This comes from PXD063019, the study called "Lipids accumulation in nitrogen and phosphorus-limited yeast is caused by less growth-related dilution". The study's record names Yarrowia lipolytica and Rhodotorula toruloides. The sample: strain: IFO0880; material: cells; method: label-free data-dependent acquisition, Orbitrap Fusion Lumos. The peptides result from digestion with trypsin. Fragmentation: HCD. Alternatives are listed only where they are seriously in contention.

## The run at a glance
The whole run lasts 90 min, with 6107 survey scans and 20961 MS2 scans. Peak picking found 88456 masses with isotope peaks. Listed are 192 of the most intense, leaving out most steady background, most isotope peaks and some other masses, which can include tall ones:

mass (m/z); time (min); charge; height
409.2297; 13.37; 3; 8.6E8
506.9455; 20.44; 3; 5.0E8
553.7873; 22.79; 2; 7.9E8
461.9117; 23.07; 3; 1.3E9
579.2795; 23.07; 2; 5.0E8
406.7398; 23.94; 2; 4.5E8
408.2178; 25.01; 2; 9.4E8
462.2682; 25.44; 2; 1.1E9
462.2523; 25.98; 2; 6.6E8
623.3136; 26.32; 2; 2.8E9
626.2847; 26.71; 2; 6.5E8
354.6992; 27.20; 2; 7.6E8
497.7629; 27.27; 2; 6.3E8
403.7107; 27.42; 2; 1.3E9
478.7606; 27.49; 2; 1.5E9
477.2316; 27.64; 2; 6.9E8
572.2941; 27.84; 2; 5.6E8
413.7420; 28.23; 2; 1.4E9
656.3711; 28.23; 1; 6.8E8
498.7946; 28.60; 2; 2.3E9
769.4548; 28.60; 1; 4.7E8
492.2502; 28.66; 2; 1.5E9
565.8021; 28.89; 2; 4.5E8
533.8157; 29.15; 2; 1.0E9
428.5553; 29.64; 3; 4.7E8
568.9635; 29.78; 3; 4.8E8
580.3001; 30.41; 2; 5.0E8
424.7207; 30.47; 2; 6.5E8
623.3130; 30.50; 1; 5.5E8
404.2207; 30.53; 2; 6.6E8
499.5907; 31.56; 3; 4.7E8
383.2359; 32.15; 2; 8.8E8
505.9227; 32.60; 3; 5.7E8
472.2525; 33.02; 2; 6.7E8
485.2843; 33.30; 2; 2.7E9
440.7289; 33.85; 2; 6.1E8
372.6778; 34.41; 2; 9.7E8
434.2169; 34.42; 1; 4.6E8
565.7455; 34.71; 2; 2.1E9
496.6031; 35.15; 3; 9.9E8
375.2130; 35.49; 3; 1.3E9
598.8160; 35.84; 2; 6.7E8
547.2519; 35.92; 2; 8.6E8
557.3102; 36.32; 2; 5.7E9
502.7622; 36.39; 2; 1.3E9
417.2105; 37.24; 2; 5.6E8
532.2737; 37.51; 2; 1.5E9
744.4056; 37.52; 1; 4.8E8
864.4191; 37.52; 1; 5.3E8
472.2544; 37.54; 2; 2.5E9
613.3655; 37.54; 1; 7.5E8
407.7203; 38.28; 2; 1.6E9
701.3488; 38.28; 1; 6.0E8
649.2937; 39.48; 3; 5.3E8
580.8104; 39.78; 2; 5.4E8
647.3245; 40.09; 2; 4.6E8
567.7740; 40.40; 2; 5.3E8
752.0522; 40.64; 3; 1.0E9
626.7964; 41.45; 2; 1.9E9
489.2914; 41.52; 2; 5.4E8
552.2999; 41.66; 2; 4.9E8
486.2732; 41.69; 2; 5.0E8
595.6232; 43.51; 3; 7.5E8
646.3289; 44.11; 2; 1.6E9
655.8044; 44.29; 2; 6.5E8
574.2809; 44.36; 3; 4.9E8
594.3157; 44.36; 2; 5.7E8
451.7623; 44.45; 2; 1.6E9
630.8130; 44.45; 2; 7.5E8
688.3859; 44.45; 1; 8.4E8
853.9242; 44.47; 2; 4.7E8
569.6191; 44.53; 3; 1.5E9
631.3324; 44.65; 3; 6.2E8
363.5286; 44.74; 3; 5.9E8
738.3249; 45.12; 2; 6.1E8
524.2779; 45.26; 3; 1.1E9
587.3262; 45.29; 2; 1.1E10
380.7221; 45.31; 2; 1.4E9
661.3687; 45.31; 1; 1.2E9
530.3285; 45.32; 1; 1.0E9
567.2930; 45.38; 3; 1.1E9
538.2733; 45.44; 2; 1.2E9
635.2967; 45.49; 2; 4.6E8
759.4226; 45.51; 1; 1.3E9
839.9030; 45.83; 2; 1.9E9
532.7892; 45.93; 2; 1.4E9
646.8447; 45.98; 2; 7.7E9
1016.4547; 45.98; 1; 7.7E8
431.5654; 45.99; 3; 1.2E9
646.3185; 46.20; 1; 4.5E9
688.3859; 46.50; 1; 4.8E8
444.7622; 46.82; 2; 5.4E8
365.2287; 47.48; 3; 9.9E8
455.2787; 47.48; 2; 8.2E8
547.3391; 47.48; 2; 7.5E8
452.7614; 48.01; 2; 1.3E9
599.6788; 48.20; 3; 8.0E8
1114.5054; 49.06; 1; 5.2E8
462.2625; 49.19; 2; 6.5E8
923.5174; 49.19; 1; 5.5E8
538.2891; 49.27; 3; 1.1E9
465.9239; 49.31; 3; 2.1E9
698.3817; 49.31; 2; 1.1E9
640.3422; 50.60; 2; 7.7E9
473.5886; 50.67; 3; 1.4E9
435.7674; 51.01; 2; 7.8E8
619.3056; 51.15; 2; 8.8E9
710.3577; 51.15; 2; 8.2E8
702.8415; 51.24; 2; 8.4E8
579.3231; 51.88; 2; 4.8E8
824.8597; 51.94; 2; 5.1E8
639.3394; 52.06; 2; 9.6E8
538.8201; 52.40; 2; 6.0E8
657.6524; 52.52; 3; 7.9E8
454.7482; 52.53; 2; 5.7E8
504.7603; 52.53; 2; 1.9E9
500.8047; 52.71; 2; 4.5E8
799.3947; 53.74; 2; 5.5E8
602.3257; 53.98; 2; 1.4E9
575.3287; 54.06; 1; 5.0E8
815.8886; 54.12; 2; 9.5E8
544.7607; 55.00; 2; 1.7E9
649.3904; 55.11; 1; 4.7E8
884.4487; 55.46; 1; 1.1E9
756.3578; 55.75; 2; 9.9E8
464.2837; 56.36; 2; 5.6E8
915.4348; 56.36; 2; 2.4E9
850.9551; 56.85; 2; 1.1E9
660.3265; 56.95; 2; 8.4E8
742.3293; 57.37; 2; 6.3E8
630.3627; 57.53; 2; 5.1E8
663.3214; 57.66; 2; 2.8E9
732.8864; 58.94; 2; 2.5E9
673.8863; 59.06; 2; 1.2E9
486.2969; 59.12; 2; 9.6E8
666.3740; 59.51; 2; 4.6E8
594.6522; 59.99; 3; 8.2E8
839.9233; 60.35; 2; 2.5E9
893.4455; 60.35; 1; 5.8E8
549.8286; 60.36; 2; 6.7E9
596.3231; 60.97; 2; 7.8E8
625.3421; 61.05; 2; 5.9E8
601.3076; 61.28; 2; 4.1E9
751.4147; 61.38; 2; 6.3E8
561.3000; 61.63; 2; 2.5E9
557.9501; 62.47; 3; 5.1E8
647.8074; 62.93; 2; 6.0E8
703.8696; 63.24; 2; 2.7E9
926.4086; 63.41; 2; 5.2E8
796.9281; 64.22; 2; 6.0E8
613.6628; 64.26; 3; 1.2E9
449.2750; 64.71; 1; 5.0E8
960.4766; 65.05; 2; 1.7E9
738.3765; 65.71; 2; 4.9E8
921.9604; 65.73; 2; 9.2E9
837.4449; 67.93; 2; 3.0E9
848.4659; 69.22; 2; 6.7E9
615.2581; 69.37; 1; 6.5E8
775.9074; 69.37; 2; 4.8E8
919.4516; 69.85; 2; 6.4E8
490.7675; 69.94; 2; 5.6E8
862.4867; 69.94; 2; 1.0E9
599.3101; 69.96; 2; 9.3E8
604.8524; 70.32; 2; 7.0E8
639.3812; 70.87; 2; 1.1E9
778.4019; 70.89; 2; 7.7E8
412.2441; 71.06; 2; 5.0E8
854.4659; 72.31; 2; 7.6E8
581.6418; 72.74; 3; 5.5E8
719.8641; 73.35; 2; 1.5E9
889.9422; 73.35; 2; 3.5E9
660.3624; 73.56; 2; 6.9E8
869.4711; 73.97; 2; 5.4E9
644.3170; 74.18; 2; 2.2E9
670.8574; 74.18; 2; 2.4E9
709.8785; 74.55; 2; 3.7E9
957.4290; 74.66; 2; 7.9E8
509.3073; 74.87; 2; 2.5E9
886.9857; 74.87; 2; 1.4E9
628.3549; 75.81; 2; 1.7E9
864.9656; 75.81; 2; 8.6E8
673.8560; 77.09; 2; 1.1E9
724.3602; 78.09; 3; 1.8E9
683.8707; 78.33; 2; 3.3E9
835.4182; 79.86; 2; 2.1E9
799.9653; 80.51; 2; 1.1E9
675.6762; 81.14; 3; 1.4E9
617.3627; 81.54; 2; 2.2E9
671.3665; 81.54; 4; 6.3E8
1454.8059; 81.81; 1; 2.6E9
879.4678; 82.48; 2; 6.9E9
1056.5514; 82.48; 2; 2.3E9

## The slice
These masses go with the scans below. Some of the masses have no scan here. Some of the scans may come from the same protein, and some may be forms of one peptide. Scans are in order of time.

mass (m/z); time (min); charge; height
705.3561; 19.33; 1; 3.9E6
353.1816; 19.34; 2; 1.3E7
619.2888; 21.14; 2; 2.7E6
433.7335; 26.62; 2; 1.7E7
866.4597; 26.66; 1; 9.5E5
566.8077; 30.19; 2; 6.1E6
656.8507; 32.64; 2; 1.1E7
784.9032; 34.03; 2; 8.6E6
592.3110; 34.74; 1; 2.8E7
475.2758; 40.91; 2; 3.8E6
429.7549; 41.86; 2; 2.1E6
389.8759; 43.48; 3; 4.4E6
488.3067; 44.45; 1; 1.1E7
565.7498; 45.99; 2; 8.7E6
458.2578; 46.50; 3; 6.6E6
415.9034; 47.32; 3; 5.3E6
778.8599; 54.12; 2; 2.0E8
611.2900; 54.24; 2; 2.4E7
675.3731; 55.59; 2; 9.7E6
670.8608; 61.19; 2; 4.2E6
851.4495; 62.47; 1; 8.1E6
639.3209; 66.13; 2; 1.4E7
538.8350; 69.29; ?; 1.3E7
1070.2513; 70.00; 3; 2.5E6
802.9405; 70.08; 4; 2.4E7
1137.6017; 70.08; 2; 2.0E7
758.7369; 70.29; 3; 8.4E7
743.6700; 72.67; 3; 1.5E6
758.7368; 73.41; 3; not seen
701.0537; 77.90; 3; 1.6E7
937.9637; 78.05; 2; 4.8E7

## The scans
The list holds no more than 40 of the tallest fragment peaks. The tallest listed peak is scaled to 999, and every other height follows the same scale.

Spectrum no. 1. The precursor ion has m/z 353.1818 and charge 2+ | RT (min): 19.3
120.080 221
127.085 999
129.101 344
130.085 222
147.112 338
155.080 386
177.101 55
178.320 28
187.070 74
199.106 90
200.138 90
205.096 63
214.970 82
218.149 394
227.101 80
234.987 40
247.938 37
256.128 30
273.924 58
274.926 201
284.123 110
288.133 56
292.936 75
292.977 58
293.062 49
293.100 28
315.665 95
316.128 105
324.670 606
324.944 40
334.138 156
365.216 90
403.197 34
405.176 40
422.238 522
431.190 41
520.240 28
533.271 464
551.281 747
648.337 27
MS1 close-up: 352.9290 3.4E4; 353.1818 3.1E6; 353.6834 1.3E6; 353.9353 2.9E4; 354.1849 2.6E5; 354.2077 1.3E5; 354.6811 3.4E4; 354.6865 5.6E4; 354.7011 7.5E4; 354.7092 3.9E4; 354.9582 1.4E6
Peak annotations: 147.112 y1; 218.149 y2; 365.216 y3; 422.238 y4; 551.281 y5; 648.337 y6; 324.670 y6^2; 155.080 b2; 284.123 b3; 129.101 y1-18; 130.085 y1-17; 200.138 y2-18; 533.271 y5-18; 315.665 y6-18^2; 127.085 a2; 256.128 a3; 177.101 int. GF-28; 187.070 int. EG; 199.106 int. PE-28; 205.096 int. GF; 227.101 int. PE; 316.128 int. EGF-18; 334.138 int. EGF; 405.176 int. EGFA; 431.190 int. PEGF; 120.080 F immonium
Best candidate: GPEGFAK - 99%
Protein: Pyruvate carboxylase (FGENESH: predicted gene_9.320, A0A0K3CJJ9)

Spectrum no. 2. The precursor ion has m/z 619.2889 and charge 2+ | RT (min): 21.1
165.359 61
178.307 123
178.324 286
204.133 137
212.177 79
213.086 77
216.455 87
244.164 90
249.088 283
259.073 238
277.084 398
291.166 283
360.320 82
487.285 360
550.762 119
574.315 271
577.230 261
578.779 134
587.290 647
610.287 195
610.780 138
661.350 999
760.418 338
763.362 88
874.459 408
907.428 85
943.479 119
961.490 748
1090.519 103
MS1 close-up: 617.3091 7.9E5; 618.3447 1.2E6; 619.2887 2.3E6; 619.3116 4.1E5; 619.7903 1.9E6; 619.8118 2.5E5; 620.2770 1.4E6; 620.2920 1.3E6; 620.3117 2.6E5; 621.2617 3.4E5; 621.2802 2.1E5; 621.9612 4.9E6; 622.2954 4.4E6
Peak annotations: 204.133 y2; 291.166 y3; 487.285 y5; 574.315 y6; 661.350 y7; 760.418 y8; 874.459 y9; 961.490 y10; 1090.519 y11; 277.084 b2; 577.230 b5; 943.479 y10-18; 213.086 b2-64; 259.073 b2-18; 249.088 a2; 587.290 p-64^2; 610.287 p-18^2; 610.780 p-17^2
Best candidate: M[Oxidation]ESNVSSPVSGK - 99%
Protein: Pyruvate carboxylase (FGENESH: predicted gene_9.320, A0A0K3CJJ9)

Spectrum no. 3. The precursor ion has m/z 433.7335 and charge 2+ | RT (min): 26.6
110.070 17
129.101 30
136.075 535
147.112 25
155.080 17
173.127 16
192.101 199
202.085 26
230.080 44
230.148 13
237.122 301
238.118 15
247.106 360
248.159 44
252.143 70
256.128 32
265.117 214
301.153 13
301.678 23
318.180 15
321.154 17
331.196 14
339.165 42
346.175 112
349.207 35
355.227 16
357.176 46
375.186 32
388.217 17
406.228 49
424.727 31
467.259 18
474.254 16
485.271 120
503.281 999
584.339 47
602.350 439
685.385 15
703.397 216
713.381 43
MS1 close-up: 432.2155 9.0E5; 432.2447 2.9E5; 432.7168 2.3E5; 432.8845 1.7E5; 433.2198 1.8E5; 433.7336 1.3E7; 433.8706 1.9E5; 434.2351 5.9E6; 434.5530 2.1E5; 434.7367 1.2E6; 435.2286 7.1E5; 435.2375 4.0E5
Peak annotations: 147.112 y1; 248.159 y2; 349.207 y3; 406.228 y4; 503.281 y5; 252.143 y5^2; 602.350 y6; 301.678 y6^2; 703.397 y7; 265.117 b2; 129.101 y1-18; 230.148 y2-18; 331.196 y3-18; 388.217 y4-18; 485.271 y5-18; 584.339 y6-18; 685.385 y7-18; 247.106 b2-18; 346.175 b3-18; 237.122 a2; 424.727 p-18^2; 155.080 int. PG; 238.118 int. PGT-18; 256.128 int. PGT; 357.176 int. PGTT; 136.075 Y immonium
Best candidate: YTVPGTTK - 99%
Protein: Conserved oligomeric Golgi complex subunit 7 (RHTO0S_17e01442g, A0A061BMN0)

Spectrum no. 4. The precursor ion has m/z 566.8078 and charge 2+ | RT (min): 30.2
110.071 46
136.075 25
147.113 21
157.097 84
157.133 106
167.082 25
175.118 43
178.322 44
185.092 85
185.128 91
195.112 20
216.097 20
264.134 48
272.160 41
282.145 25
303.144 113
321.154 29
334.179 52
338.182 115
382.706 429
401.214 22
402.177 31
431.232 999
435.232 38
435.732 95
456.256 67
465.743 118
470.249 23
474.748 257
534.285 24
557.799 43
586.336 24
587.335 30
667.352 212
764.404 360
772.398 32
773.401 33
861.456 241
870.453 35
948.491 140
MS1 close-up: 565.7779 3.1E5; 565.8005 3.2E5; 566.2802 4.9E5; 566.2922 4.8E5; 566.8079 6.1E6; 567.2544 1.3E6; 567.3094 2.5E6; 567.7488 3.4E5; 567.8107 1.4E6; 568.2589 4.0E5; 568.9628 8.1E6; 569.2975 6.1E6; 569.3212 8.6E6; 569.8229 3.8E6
Peak annotations: 175.118 y1; 456.256 y4; 667.352 y6; 334.179 y6^2; 764.404 y7; 382.706 y7^2; 861.456 y8; 431.232 y8^2; 948.491 y9; 474.748 y9^2; 185.128 b2; 272.160 b3; 465.743 y9-18^2; 157.133 a2; 557.799 p-18^2; 157.097 int. SP-28; 167.082 int. SP-18; 185.092 int. SP; 195.112 int. PP; 264.134 int. SPP-18; 282.145 int. SPP
Best candidate: ALSPPPNPPSR - 99%
Protein: FGENESH: predicted gene_12.1 protein (FGENESH: predicted gene_12.1, A0A0K3CND5)

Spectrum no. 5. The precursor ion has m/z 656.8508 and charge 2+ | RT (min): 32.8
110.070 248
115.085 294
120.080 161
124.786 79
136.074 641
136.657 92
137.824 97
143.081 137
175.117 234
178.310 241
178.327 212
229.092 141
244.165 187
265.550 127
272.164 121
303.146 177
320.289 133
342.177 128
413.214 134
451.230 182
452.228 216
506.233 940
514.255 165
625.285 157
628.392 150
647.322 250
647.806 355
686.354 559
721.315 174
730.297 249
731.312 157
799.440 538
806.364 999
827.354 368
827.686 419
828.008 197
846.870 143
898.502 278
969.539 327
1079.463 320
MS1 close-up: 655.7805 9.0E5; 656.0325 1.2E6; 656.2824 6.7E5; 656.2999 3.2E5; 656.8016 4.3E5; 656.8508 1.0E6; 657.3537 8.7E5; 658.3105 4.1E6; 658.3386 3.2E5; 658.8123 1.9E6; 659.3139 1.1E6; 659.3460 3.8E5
Peak annotations: 175.117 y1; 686.354 y7; 799.440 y8; 898.502 y9; 969.539 y10; 514.255 b6
Best candidate: GTGQAVLGGAQTPR - 90%
Protein: SAC domain-containing protein (FGENESH: predicted gene_9.310, A0A0K3CJI7)

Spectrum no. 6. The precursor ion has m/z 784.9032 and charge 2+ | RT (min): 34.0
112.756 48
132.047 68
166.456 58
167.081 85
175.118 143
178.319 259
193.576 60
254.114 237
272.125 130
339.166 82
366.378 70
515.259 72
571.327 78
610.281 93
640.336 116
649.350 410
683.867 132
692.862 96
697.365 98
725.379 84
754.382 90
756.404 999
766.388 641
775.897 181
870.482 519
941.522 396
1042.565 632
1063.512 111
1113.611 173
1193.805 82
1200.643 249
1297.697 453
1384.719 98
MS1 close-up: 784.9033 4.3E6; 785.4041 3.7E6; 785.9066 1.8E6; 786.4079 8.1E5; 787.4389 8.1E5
Peak annotations: nothing assigned
Best candidate: no confident match

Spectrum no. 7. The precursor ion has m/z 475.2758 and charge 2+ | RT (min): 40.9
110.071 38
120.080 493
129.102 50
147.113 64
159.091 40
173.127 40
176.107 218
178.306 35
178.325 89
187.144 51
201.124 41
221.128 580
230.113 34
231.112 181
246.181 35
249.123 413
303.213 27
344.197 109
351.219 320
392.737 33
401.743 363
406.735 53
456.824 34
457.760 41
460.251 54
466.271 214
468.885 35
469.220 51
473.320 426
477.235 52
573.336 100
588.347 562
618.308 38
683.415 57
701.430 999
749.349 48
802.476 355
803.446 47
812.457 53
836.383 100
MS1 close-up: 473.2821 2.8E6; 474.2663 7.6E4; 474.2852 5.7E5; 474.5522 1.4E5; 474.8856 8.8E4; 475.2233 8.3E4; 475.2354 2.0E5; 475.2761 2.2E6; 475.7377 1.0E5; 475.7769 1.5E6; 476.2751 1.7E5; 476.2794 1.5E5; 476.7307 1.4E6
Peak annotations: 147.113 y1; 303.213 y2; 473.320 y4; 588.347 y5; 701.430 y6; 351.219 y6^2; 802.476 y7; 401.743 y7^2; 249.123 b2; 477.235 b4; 803.446 b7; 129.102 y1-18; 683.415 y6-18; 392.737 y7-18^2; 231.112 b2-18; 344.197 b3-18; 221.128 a2; 466.271 p-18^2; 120.080 F immonium
Best candidate: FTLDGIRK - 99%
Protein: Conserved oligomeric Golgi complex subunit 7 (RHTO0S_17e01442g, A0A061BMN0)

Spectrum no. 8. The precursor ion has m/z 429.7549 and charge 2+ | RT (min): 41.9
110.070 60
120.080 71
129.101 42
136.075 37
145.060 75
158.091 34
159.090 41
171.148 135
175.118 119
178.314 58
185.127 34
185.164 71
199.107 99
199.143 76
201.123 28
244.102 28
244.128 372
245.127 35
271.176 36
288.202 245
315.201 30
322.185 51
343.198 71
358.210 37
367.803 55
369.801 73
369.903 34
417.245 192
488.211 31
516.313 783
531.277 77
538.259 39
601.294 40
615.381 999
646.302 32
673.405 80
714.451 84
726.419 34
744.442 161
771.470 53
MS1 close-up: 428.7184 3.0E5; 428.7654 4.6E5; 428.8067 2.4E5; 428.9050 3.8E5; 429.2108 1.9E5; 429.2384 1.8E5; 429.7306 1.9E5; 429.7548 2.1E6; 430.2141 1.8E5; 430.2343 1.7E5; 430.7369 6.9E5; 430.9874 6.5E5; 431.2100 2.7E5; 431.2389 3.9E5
Peak annotations: 175.118 y1; 288.202 y2; 417.245 y3; 516.313 y4; 615.381 y5; 714.451 y6; 771.470 y7; 145.060 b2; 244.128 b3; 343.198 b4; 158.091 y1-17; 271.176 y2-17; 315.201 a4; 171.148 int. VV-28; 199.143 int. VV
Best candidate: SGVVVEIR - 99%
Protein: Pyruvate carboxylase (FGENESH: predicted gene_9.320, A0A0K3CJJ9)

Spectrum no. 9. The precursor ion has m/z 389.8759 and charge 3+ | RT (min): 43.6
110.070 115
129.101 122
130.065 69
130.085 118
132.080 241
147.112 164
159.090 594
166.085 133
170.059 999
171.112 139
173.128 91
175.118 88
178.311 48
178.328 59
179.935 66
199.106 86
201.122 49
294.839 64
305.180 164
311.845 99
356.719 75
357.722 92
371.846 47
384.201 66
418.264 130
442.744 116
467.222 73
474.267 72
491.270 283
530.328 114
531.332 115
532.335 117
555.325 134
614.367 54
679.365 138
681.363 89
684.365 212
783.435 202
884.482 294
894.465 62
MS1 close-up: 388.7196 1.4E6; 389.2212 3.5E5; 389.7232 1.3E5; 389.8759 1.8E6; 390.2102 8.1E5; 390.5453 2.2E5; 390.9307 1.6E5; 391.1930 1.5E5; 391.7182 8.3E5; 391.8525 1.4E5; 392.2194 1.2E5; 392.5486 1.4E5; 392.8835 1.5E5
Peak annotations: 147.112 y1; 305.180 y3; 418.264 y4; 555.325 y5; 684.365 y6; 783.435 y7; 884.482 y8; 442.744 y8^2; 491.270 y9^2; 129.101 y1-18; 130.085 y1-17; 201.122 y2-17; 384.201 p-17^3; 171.112 int. PT-28; 199.106 int. PT; 467.222 int. TVEH; 110.070 H immonium; 159.090 W immonium
Best candidate: WPTVEHLSAK - 99%
Protein: Calcium binding protein 39 (Rt10032_c12g4892, A0A511KLQ0)

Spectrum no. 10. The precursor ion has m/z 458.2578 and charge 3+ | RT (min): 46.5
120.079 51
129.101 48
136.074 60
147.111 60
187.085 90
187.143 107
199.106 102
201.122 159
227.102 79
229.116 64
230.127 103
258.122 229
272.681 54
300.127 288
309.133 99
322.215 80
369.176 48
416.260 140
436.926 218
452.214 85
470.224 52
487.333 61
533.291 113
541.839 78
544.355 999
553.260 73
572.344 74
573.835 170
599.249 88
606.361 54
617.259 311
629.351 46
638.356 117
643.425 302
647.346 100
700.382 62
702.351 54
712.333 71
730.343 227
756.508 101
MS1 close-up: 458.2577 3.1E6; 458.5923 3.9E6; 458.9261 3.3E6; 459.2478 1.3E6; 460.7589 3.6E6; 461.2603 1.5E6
Peak annotations: 147.111 y1; 487.333 y4; 544.355 y5; 272.681 y5^2; 643.425 y6; 322.215 y6^2; 756.508 y7; 573.835 y11^2; 638.356 y12^2; 227.102 b2; 369.176 b4; 470.224 b5; 617.259 b6; 730.343 b7; 129.101 y1-18; 541.839 y11-64^2; 606.361 y12-64^2; 629.351 y12-18^2; 452.214 b5-18; 553.260 b6-64; 599.249 b6-18; 712.333 b7-18; 199.106 a2; 702.351 a7; 436.926 p-64^3
Best candidate: PEAATM[Oxidation]LVGALRK - 99%
Protein: Pyruvate carboxylase (FGENESH: predicted gene_9.320, A0A0K3CJJ9)

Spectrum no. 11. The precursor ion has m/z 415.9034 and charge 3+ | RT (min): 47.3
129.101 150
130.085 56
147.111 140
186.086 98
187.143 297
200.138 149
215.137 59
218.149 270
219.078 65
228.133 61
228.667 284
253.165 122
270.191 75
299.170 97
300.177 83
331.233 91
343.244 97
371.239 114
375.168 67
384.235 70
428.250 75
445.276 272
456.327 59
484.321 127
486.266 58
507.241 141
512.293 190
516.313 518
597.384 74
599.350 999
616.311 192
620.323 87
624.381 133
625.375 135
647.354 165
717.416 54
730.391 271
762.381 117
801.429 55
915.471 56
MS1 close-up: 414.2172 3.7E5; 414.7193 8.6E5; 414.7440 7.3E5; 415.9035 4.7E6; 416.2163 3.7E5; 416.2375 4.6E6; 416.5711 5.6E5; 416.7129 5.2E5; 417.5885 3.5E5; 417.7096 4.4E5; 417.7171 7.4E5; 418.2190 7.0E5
Peak annotations: 147.111 y1; 218.149 y2; 331.233 y3; 445.276 y4; 516.313 y5; 647.354 y6; 762.381 y7; 270.191 b2; 371.239 b3; 484.321 b4; 599.350 b5; 300.177 b5^2; 730.391 b6; 801.429 b7; 915.471 b8; 129.101 y1-18; 130.085 y1-17; 200.138 y2-18; 428.250 y4-17; 253.165 b2-17; 343.244 a3; 456.327 a4; 186.086 int. AN; 187.143 int. TI-28; 215.137 int. TI; 228.133 int. NI; 299.170 int. ANI; 486.266 int. RTID
Best candidate: LRTIDMANIAK - 99%
Protein: Pyruvate carboxylase (FGENESH: predicted gene_9.320, A0A0K3CJJ9)

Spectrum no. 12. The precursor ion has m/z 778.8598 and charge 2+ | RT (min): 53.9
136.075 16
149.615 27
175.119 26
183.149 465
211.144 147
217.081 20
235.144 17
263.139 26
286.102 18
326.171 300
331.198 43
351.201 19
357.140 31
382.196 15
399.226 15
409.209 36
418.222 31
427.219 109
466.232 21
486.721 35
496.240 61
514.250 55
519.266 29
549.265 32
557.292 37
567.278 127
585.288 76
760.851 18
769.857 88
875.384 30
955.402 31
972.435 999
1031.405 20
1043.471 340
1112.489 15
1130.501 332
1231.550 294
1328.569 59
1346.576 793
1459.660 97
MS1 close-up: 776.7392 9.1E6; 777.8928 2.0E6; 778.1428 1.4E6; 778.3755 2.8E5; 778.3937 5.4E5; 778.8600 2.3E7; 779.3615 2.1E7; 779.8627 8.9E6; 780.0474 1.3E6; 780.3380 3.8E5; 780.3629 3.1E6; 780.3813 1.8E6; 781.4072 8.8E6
Peak annotations: 175.119 y1; 418.222 y3; 519.266 y4; 875.384 y6; 972.435 y7; 486.721 y7^2; 1043.471 y8; 1130.501 y9; 1231.550 y10; 1346.576 y11; 1459.660 y12; 211.144 b2; 326.171 b3; 427.219 b4; 514.250 b5; 585.288 b6; 955.402 y7-17; 1112.489 y9-18; 1328.569 y11-18; 409.209 b4-18; 496.240 b5-18; 567.278 b6-18; 183.149 a2; 399.226 a4; 557.292 a6; 769.857 p-18^2; 217.081 int. DT
Best candidate: PIDTSAPC[Nethylmaleimide]QTGWR - 99%
Protein: Pyruvate carboxylase (FGENESH: predicted gene_9.320, A0A0K3CJJ9)

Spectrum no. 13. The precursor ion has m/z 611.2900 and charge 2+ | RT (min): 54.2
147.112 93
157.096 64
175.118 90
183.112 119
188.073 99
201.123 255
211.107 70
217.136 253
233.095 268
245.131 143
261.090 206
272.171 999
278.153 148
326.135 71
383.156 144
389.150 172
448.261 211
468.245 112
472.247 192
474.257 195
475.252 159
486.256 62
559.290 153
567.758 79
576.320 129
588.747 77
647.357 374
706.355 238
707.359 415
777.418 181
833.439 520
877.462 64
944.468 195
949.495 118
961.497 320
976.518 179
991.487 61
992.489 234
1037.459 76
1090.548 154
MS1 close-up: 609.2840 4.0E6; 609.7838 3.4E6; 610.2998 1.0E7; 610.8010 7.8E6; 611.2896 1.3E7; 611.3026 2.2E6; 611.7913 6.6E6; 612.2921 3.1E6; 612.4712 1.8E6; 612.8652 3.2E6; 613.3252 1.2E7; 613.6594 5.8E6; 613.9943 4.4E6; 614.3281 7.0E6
Peak annotations: 147.112 y1; 278.153 y2; 448.261 y4; 576.320 y5; 647.357 y6; 833.439 y7; 961.497 y8; 1090.548 y9; 261.090 b2; 389.150 b3; 559.290 y5-17; 944.468 y8-17; 233.095 a2
Best candidate: MEQWAQGIMK - 99%
Protein: NudC domain-containing protein 1 (FGENESH: predicted gene_5.604, A0A0K3CE39)

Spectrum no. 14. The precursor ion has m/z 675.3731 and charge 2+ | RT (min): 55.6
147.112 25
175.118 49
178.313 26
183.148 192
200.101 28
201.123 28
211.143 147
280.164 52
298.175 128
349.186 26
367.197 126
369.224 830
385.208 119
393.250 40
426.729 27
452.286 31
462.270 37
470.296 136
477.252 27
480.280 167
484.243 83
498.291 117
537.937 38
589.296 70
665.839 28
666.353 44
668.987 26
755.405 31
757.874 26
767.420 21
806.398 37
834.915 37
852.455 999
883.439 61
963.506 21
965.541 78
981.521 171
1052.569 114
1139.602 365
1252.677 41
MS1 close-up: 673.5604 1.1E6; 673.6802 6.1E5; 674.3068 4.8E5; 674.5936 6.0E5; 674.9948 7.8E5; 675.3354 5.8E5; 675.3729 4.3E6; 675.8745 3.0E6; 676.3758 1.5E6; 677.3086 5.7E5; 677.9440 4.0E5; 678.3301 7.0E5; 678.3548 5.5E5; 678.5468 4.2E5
Peak annotations: 175.118 y1; 369.224 y3; 484.243 y4; 755.405 y7; 852.455 y8; 426.729 y8^2; 965.541 y9; 1052.569 y10; 1139.602 y11; 1252.677 y12; 211.143 b2; 298.175 b3; 385.208 b4; 498.291 b5; 767.420 b8; 981.521 b10; 280.164 b3-18; 367.197 b4-18; 480.280 b5-18; 963.506 b10-18; 183.148 a2; 470.296 a5; 201.123 int. LS
Best candidate: PLSSLPTAVDPPR - 99%
Protein: FGENESH: predicted gene_12.1 protein (FGENESH: predicted gene_12.1, A0A0K3CND5)

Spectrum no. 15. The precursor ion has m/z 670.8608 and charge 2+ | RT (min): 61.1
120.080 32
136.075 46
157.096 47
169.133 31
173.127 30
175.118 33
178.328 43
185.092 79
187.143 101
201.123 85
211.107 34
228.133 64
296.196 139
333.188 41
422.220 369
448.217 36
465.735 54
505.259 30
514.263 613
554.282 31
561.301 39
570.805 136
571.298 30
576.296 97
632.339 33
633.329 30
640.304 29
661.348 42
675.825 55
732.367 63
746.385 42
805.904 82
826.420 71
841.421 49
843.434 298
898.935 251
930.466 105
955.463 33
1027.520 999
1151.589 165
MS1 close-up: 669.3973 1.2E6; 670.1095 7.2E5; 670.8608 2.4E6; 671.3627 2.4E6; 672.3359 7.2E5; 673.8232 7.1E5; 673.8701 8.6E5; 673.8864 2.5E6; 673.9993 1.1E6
Peak annotations: 175.118 y1; 333.188 y3; 448.217 y4; 561.301 y5; 632.339 y6; 746.385 y7; 843.434 y8; 422.220 y8^2; 930.466 y9; 465.735 y9^2; 1027.520 y10; 514.263 y10^2; 570.805 y11^2; 201.123 b2; 505.259 y10-18^2; 296.196 b3-18; 173.127 a2; 157.096 int. PS-28; 185.092 int. PS
Best candidate: LSIPSPNALDASR - 99%
Protein: branched-chain-amino-acid transaminase (RHTO0S_28e00848g, A0A061BJJ1)

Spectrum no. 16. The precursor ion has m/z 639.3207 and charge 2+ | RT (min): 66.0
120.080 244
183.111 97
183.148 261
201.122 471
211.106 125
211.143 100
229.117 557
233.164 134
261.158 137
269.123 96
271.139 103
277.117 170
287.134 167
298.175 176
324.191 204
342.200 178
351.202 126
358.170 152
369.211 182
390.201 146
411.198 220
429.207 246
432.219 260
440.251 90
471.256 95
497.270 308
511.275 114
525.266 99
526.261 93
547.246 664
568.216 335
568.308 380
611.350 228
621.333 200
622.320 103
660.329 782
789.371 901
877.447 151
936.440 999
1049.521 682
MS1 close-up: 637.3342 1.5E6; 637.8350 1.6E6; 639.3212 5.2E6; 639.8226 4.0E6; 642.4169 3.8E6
Peak annotations: 432.219 y4; 547.246 y5; 660.329 y6; 789.371 y7; 936.440 y8; 1049.521 y9; 525.266 y9^2; 229.117 b2; 342.200 b3; 358.170 y3-17; 211.106 b2-18; 324.191 b3-18; 471.256 b4-18; 201.122 a2; 233.164 int. LF-28; 261.158 int. LF; 277.117 int. FE; 390.201 int. LFE; 120.080 F immonium
Best candidate: EVLFELN[Deamidated]GEAR - 99%
Protein: Pyruvate carboxylase (FGENESH: predicted gene_9.320, A0A0K3CJJ9)

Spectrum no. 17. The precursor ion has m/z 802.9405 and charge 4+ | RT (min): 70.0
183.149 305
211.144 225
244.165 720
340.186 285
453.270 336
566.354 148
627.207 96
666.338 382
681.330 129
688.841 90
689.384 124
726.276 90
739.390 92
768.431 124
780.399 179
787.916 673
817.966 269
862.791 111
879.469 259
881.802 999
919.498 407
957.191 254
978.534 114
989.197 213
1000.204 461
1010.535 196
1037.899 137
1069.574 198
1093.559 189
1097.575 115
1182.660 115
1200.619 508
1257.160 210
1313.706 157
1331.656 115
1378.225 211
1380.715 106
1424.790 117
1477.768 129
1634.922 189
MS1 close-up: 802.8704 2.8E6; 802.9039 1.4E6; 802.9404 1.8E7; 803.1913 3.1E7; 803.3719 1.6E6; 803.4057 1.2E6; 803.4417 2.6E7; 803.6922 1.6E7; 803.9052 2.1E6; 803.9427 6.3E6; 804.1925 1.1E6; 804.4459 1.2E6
Peak annotations: 244.165 y2; 1010.535 y9; 1097.575 y10; 1380.715 y13; 1477.768 y14; 739.390 y14^2; 787.916 y15^2; 862.791 y24^3; 881.802 y25^3; 919.498 y26^3; 957.191 y27^3; 1000.204 y28^3; 1037.899 y29^3; 211.144 b2; 340.186 b3; 453.270 b4; 566.354 b5; 768.431 b14^2; 1634.922 b15; 817.966 b15^2; 989.197 b28^3; 183.149 a2
Best candidate: PLELLGSYNPRPVVVPPPSVSPNGQVRDPK - 90%
Protein: Ribosomal protein S16-domain containing protein (FGENESH: predicted gene_13.244, A0A0K3CNJ8)

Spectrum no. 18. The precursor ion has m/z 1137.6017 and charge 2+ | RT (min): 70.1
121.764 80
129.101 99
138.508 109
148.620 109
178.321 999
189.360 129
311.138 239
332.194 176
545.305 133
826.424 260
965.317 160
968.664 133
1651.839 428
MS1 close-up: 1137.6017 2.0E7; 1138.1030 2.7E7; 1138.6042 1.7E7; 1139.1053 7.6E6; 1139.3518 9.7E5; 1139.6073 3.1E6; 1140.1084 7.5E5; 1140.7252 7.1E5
Peak annotations: 332.194 y3; 1651.839 y15; 826.424 y15^2; 311.138 b2; 129.101 y1-18
Best candidate: YFLAKPPIGEEVQVEIEQGK - 60%
Protein: Pyruvate carboxylase (FGENESH: predicted gene_9.320, A0A0K3CJJ9), if the peptide is right

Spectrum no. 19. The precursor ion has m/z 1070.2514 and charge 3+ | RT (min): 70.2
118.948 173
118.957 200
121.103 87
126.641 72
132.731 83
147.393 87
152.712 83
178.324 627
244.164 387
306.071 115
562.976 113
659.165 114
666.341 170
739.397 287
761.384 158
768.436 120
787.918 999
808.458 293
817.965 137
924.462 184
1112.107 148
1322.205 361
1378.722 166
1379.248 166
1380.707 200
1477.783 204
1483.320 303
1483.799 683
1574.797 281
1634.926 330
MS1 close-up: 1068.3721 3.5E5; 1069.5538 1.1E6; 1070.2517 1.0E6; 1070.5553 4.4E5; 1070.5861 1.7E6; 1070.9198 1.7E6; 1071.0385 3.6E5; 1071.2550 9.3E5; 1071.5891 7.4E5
Same neutral mass as scan 17, in a different charge state and at about the same time. Recurring here: scan 17's b14^2, b15, b15^2, y2, y13, y14, y14^2 and y15^2.
Peak annotations: 244.164 y2; 1380.707 y13; 1477.783 y14; 739.397 y14^2; 1574.797 y15; 787.918 y15^2; 1322.205 y25^2; 1378.722 y26^2; 768.436 b14^2; 1634.926 b15; 817.965 b15^2; 1483.320 b28^2
Best candidate: PLELLGSYNPRPVVVPPPSVSPNGQVRDPK - 60%
Protein: Ribosomal protein S16-domain containing protein (FGENESH: predicted gene_13.244, A0A0K3CNJ8), if the peptide is right

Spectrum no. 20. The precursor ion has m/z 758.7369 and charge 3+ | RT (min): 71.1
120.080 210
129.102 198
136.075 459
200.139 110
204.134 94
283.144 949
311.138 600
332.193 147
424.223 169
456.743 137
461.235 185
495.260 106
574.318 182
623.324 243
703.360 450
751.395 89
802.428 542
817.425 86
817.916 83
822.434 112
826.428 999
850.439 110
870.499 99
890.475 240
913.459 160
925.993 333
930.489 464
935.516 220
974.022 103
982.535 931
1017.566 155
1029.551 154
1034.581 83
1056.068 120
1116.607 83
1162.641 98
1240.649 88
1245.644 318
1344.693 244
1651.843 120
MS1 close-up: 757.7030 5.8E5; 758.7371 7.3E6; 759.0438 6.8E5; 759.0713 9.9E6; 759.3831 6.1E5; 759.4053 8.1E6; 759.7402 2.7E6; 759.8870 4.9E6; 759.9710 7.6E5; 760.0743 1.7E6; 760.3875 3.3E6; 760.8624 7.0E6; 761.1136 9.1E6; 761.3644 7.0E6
Peak annotations: 204.134 y2; 332.193 y3; 461.235 y4; 574.318 y5; 703.360 y6; 802.428 y7; 930.489 y8; 1029.551 y9; 1651.843 y15; 826.428 y15^2; 890.475 y16^2; 925.993 y17^2; 982.535 y18^2; 1056.068 y19^2; 311.138 b2; 424.223 b3; 495.260 b4; 1116.607 b10; 1245.644 b11; 623.324 b11^2; 129.102 y1-18; 913.459 y8-17; 456.743 y8-18^2; 817.425 y15-18^2; 817.916 y15-17^2; 974.022 y18-17^2; 283.144 a2; 200.139 int. AK; 120.080 F immonium; 136.075 Y immonium
Best candidate: YFLAKPPIGEEVQVEIEQGK - 99%
Protein: Pyruvate carboxylase (FGENESH: predicted gene_9.320, A0A0K3CJJ9)

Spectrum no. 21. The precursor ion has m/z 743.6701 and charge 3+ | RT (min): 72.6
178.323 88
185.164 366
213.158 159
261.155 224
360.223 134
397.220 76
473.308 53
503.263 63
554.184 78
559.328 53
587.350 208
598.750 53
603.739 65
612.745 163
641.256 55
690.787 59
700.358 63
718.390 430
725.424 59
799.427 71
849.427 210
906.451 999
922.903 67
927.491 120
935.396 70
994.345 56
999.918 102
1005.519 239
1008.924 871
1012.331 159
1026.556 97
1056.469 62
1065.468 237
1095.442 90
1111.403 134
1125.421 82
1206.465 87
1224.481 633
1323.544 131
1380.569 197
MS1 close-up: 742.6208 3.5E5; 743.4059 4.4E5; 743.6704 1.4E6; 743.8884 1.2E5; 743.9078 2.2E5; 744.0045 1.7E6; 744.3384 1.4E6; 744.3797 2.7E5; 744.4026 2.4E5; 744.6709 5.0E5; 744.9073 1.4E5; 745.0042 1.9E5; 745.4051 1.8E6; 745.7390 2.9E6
Peak annotations: 261.155 y3; 360.223 y4; 473.308 y5; 587.350 y6; 718.390 y7; 849.427 y8; 906.451 y9; 1005.519 y10; 503.263 y10^2; 922.903 y16^2; 1008.924 y18^2; 1065.468 y19^2; 213.158 b2; 1095.442 b9; 1224.481 b10; 612.745 b10^2; 1323.544 b11; 1380.569 b12; 690.787 b12^2; 935.396 b16^2; 999.918 y18-18^2; 1056.469 y19-18^2; 1206.465 b10-18; 603.739 b10-18^2; 185.164 a2
Best candidate: VLGDDHEC[Nethylmaleimide]TEVGMMNLVGGK - 99%
Protein: branched-chain-amino-acid transaminase (RHTO0S_28e00848g, A0A061BJJ1)

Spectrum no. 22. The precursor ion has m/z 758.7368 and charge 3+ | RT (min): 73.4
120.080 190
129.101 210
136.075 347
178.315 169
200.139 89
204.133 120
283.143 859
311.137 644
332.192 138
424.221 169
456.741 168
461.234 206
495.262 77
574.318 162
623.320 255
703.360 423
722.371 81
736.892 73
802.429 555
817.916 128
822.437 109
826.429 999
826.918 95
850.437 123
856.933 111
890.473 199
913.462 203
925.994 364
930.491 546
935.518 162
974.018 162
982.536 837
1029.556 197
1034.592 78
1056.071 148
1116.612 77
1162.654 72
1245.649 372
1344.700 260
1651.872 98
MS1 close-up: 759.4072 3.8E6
Same precursor as scan 20, but 2 min later. The peaks in common include that scan's y7, y8, y9, y15^2, y16^2, y17^2, y18^2 and y19^2.
Peak annotations: 204.133 y2; 332.192 y3; 461.234 y4; 574.318 y5; 703.360 y6; 802.429 y7; 930.491 y8; 1029.556 y9; 826.429 y15^2; 890.473 y16^2; 925.994 y17^2; 982.536 y18^2; 1056.071 y19^2; 311.137 b2; 424.221 b3; 495.262 b4; 1116.612 b10; 1245.649 b11; 736.892 b13^2; 129.101 y1-18; 913.462 y8-17; 456.741 y8-18^2; 817.916 y15-17^2; 974.018 y18-17^2; 283.143 a2; 200.139 int. AK; 120.080 F immonium; 136.075 Y immonium
Best candidate: YFLAKPPIGEEVQVEIEQGK - 99%
Protein: Pyruvate carboxylase (FGENESH: predicted gene_9.320, A0A0K3CJJ9)

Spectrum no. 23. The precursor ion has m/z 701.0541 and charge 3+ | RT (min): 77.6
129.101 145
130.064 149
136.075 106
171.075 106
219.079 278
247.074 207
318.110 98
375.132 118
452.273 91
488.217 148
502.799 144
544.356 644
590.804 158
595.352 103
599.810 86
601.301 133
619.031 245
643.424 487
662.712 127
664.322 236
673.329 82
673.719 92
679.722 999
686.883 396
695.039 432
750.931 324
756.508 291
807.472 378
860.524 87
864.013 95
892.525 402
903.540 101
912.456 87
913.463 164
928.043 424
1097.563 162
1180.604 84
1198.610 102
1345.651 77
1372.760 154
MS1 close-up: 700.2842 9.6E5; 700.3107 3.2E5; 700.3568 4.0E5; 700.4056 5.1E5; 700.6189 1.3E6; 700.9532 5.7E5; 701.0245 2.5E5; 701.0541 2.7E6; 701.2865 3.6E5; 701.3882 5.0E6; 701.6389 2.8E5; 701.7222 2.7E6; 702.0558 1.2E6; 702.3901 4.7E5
Compared with scan 10, this peptide measures about 728.39 Da heavier. Shared peaks include scan 10's y5, y6 and y7. Moved by the same mass: that scan's b4 to 1097.563 (b11 here), b5 to 1198.610 (b12 here), b6 to 1345.651 (b13 here).
Peak annotations: 544.356 y5; 643.424 y6; 756.508 y7; 903.540 y8; 452.273 y8^2; 502.799 y9^2; 1372.760 y13; 686.883 y13^2; 750.931 y14^2; 807.472 y15^2; 864.013 y16^2; 892.525 y17^2; 595.352 y17^3; 928.043 y18^2; 619.031 y18^3; 662.712 y19^3; 247.074 b2; 318.110 b3; 375.132 b4; 488.217 b5; 601.301 b6; 1097.563 b11; 1198.610 b12; 599.810 b12^2; 1345.651 b13; 673.329 b13^2; 129.101 y1-18; 860.524 y17-64^2; 1180.604 b12-18; 590.804 b12-18^2; 664.322 b13-18^2; 219.079 a2; 679.722 p-64^3
Best candidate: DMAGLLKPEAATM[Oxidation]LVGALRK - 99%
Protein: Pyruvate carboxylase (FGENESH: predicted gene_9.320, A0A0K3CJJ9)

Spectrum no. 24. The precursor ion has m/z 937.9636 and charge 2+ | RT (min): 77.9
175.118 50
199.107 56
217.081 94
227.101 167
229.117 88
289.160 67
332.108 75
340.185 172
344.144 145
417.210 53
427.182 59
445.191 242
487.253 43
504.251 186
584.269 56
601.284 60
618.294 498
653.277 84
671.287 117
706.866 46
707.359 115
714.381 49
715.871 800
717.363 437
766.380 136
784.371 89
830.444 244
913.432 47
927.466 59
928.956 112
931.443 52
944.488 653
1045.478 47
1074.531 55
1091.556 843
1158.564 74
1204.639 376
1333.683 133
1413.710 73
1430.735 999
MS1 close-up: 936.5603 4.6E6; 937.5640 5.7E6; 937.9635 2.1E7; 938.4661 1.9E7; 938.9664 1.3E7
Peak annotations: 175.118 y1; 289.160 y2; 504.251 y4; 618.294 y5; 717.363 y6; 830.444 y7; 944.488 y8; 1091.556 y9; 1204.639 y10; 1333.683 y11; 1430.735 y12; 715.871 y12^2; 229.117 b2; 344.144 b3; 445.191 b4; 671.287 b6; 784.371 b7; 931.443 b8; 1045.478 b9; 1158.564 b10; 927.466 y8-17; 1074.531 y9-17; 1413.710 y12-17; 706.866 y12-18^2; 707.359 y12-17^2; 427.182 b4-18; 653.277 b6-18; 913.432 b8-18; 928.956 p-18^2; 199.107 int. TP; 217.081 int. DT; 227.101 int. PE; 332.108 int. DDT; 340.185 int. PEL; 487.253 int. PELF; 714.381 int. PELFNL
Best candidate: IDDTPELFNLVNSQNR - 99%
Protein: Pyruvate carboxylase (FGENESH: predicted gene_9.320, A0A0K3CJJ9)

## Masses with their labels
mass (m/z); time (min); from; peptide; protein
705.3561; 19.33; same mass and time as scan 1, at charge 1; GPEGFAK; Pyruvate carboxylase (A0A0K3CJJ9)
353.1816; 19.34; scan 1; GPEGFAK; Pyruvate carboxylase (A0A0K3CJJ9)
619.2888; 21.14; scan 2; M[Oxidation]ESNVSSPVSGK; Pyruvate carboxylase (A0A0K3CJJ9)
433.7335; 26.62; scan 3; YTVPGTTK; Conserved oligomeric Golgi complex subunit 7 (A0A061BMN0)
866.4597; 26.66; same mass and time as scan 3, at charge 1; YTVPGTTK; Conserved oligomeric Golgi complex subunit 7 (A0A061BMN0)
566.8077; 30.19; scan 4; ALSPPPNPPSR; FGENESH: predicted gene_12.1 protein (A0A0K3CND5)
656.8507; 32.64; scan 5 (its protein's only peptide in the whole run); GTGQAVLGGAQTPR; SAC domain-containing protein (A0A0K3CJI7) (rests on one peptide)
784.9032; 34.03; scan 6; unlabelled; -
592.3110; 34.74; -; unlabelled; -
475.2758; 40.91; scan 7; FTLDGIRK; Conserved oligomeric Golgi complex subunit 7 (A0A061BMN0)
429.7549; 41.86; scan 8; SGVVVEIR; Pyruvate carboxylase (A0A0K3CJJ9)
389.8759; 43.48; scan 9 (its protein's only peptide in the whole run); WPTVEHLSAK; Calcium binding protein 39 (A0A511KLQ0) (rests on one peptide)
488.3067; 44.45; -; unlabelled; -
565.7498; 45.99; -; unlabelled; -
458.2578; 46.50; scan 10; PEAATM[Oxidation]LVGALRK; Pyruvate carboxylase (A0A0K3CJJ9)
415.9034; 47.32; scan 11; LRTIDMANIAK; Pyruvate carboxylase (A0A0K3CJJ9)
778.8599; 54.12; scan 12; PIDTSAPC[Nethylmaleimide]QTGWR; Pyruvate carboxylase (A0A0K3CJJ9)
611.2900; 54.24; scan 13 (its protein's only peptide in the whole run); MEQWAQGIMK; NudC domain-containing protein 1 (A0A0K3CE39) (rests on one peptide)
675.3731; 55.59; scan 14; PLSSLPTAVDPPR; FGENESH: predicted gene_12.1 protein (A0A0K3CND5)
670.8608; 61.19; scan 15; LSIPSPNALDASR; branched-chain-amino-acid transaminase (A0A061BJJ1)
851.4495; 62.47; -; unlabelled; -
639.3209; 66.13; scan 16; EVLFELN[Deamidated]GEAR; Pyruvate carboxylase (A0A0K3CJJ9)
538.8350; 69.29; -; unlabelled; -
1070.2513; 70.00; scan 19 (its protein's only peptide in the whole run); PLELLGSYNPRPVVVPPPSVSPNGQVRDPK (uncertain); Ribosomal protein S16-domain containing protein (A0A0K3CNJ8), if the peptide is right (rests on one peptide)
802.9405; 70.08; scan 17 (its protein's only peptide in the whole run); PLELLGSYNPRPVVVPPPSVSPNGQVRDPK; Ribosomal protein S16-domain containing protein (A0A0K3CNJ8) (rests on one peptide)
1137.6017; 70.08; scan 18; YFLAKPPIGEEVQVEIEQGK (uncertain); Pyruvate carboxylase (A0A0K3CJJ9), if the peptide is right
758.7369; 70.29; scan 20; YFLAKPPIGEEVQVEIEQGK; Pyruvate carboxylase (A0A0K3CJJ9)
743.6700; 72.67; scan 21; VLGDDHEC[Nethylmaleimide]TEVGMMNLVGGK; branched-chain-amino-acid transaminase (A0A061BJJ1)
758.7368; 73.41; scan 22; YFLAKPPIGEEVQVEIEQGK; Pyruvate carboxylase (A0A0K3CJJ9)
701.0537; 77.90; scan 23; DMAGLLKPEAATM[Oxidation]LVGALRK; Pyruvate carboxylase (A0A0K3CJJ9)
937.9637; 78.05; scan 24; IDDTPELFNLVNSQNR; Pyruvate carboxylase (A0A0K3CJJ9)

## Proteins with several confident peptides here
- Scans 1, 2, 8, 10, 11, 12, 16, 20, 22, 23 and 24: 10 peptides of Pyruvate carboxylase (FGENESH: predicted gene_9.320, A0A0K3CJJ9). These scans cover residues 481-496, 541-553, 560-566, 593-603, 754-773, 1047-1066, 1086-1096, 1127-1134 and 1155-1166 of its 1190 residues. Scan 18 may belong here too.
- Scans 3 and 7: 2 peptides of Conserved oligomeric Golgi complex subunit 7 (RHTO0S_17e01442g, A0A061BMN0). These scans cover residues 129-136 and 689-696 of its 1020 residues.
- Scans 4 and 14: 2 peptides of FGENESH: predicted gene_12.1 protein (FGENESH: predicted gene_12.1, A0A0K3CND5). These scans cover residues 181-191 and 321-333 of its 788 residues.
- Scans 15 and 21: 2 peptides of branched-chain-amino-acid transaminase (RHTO0S_28e00848g, A0A061BJJ1). These scans cover residues 2-14 and 233-252 of its 386 residues.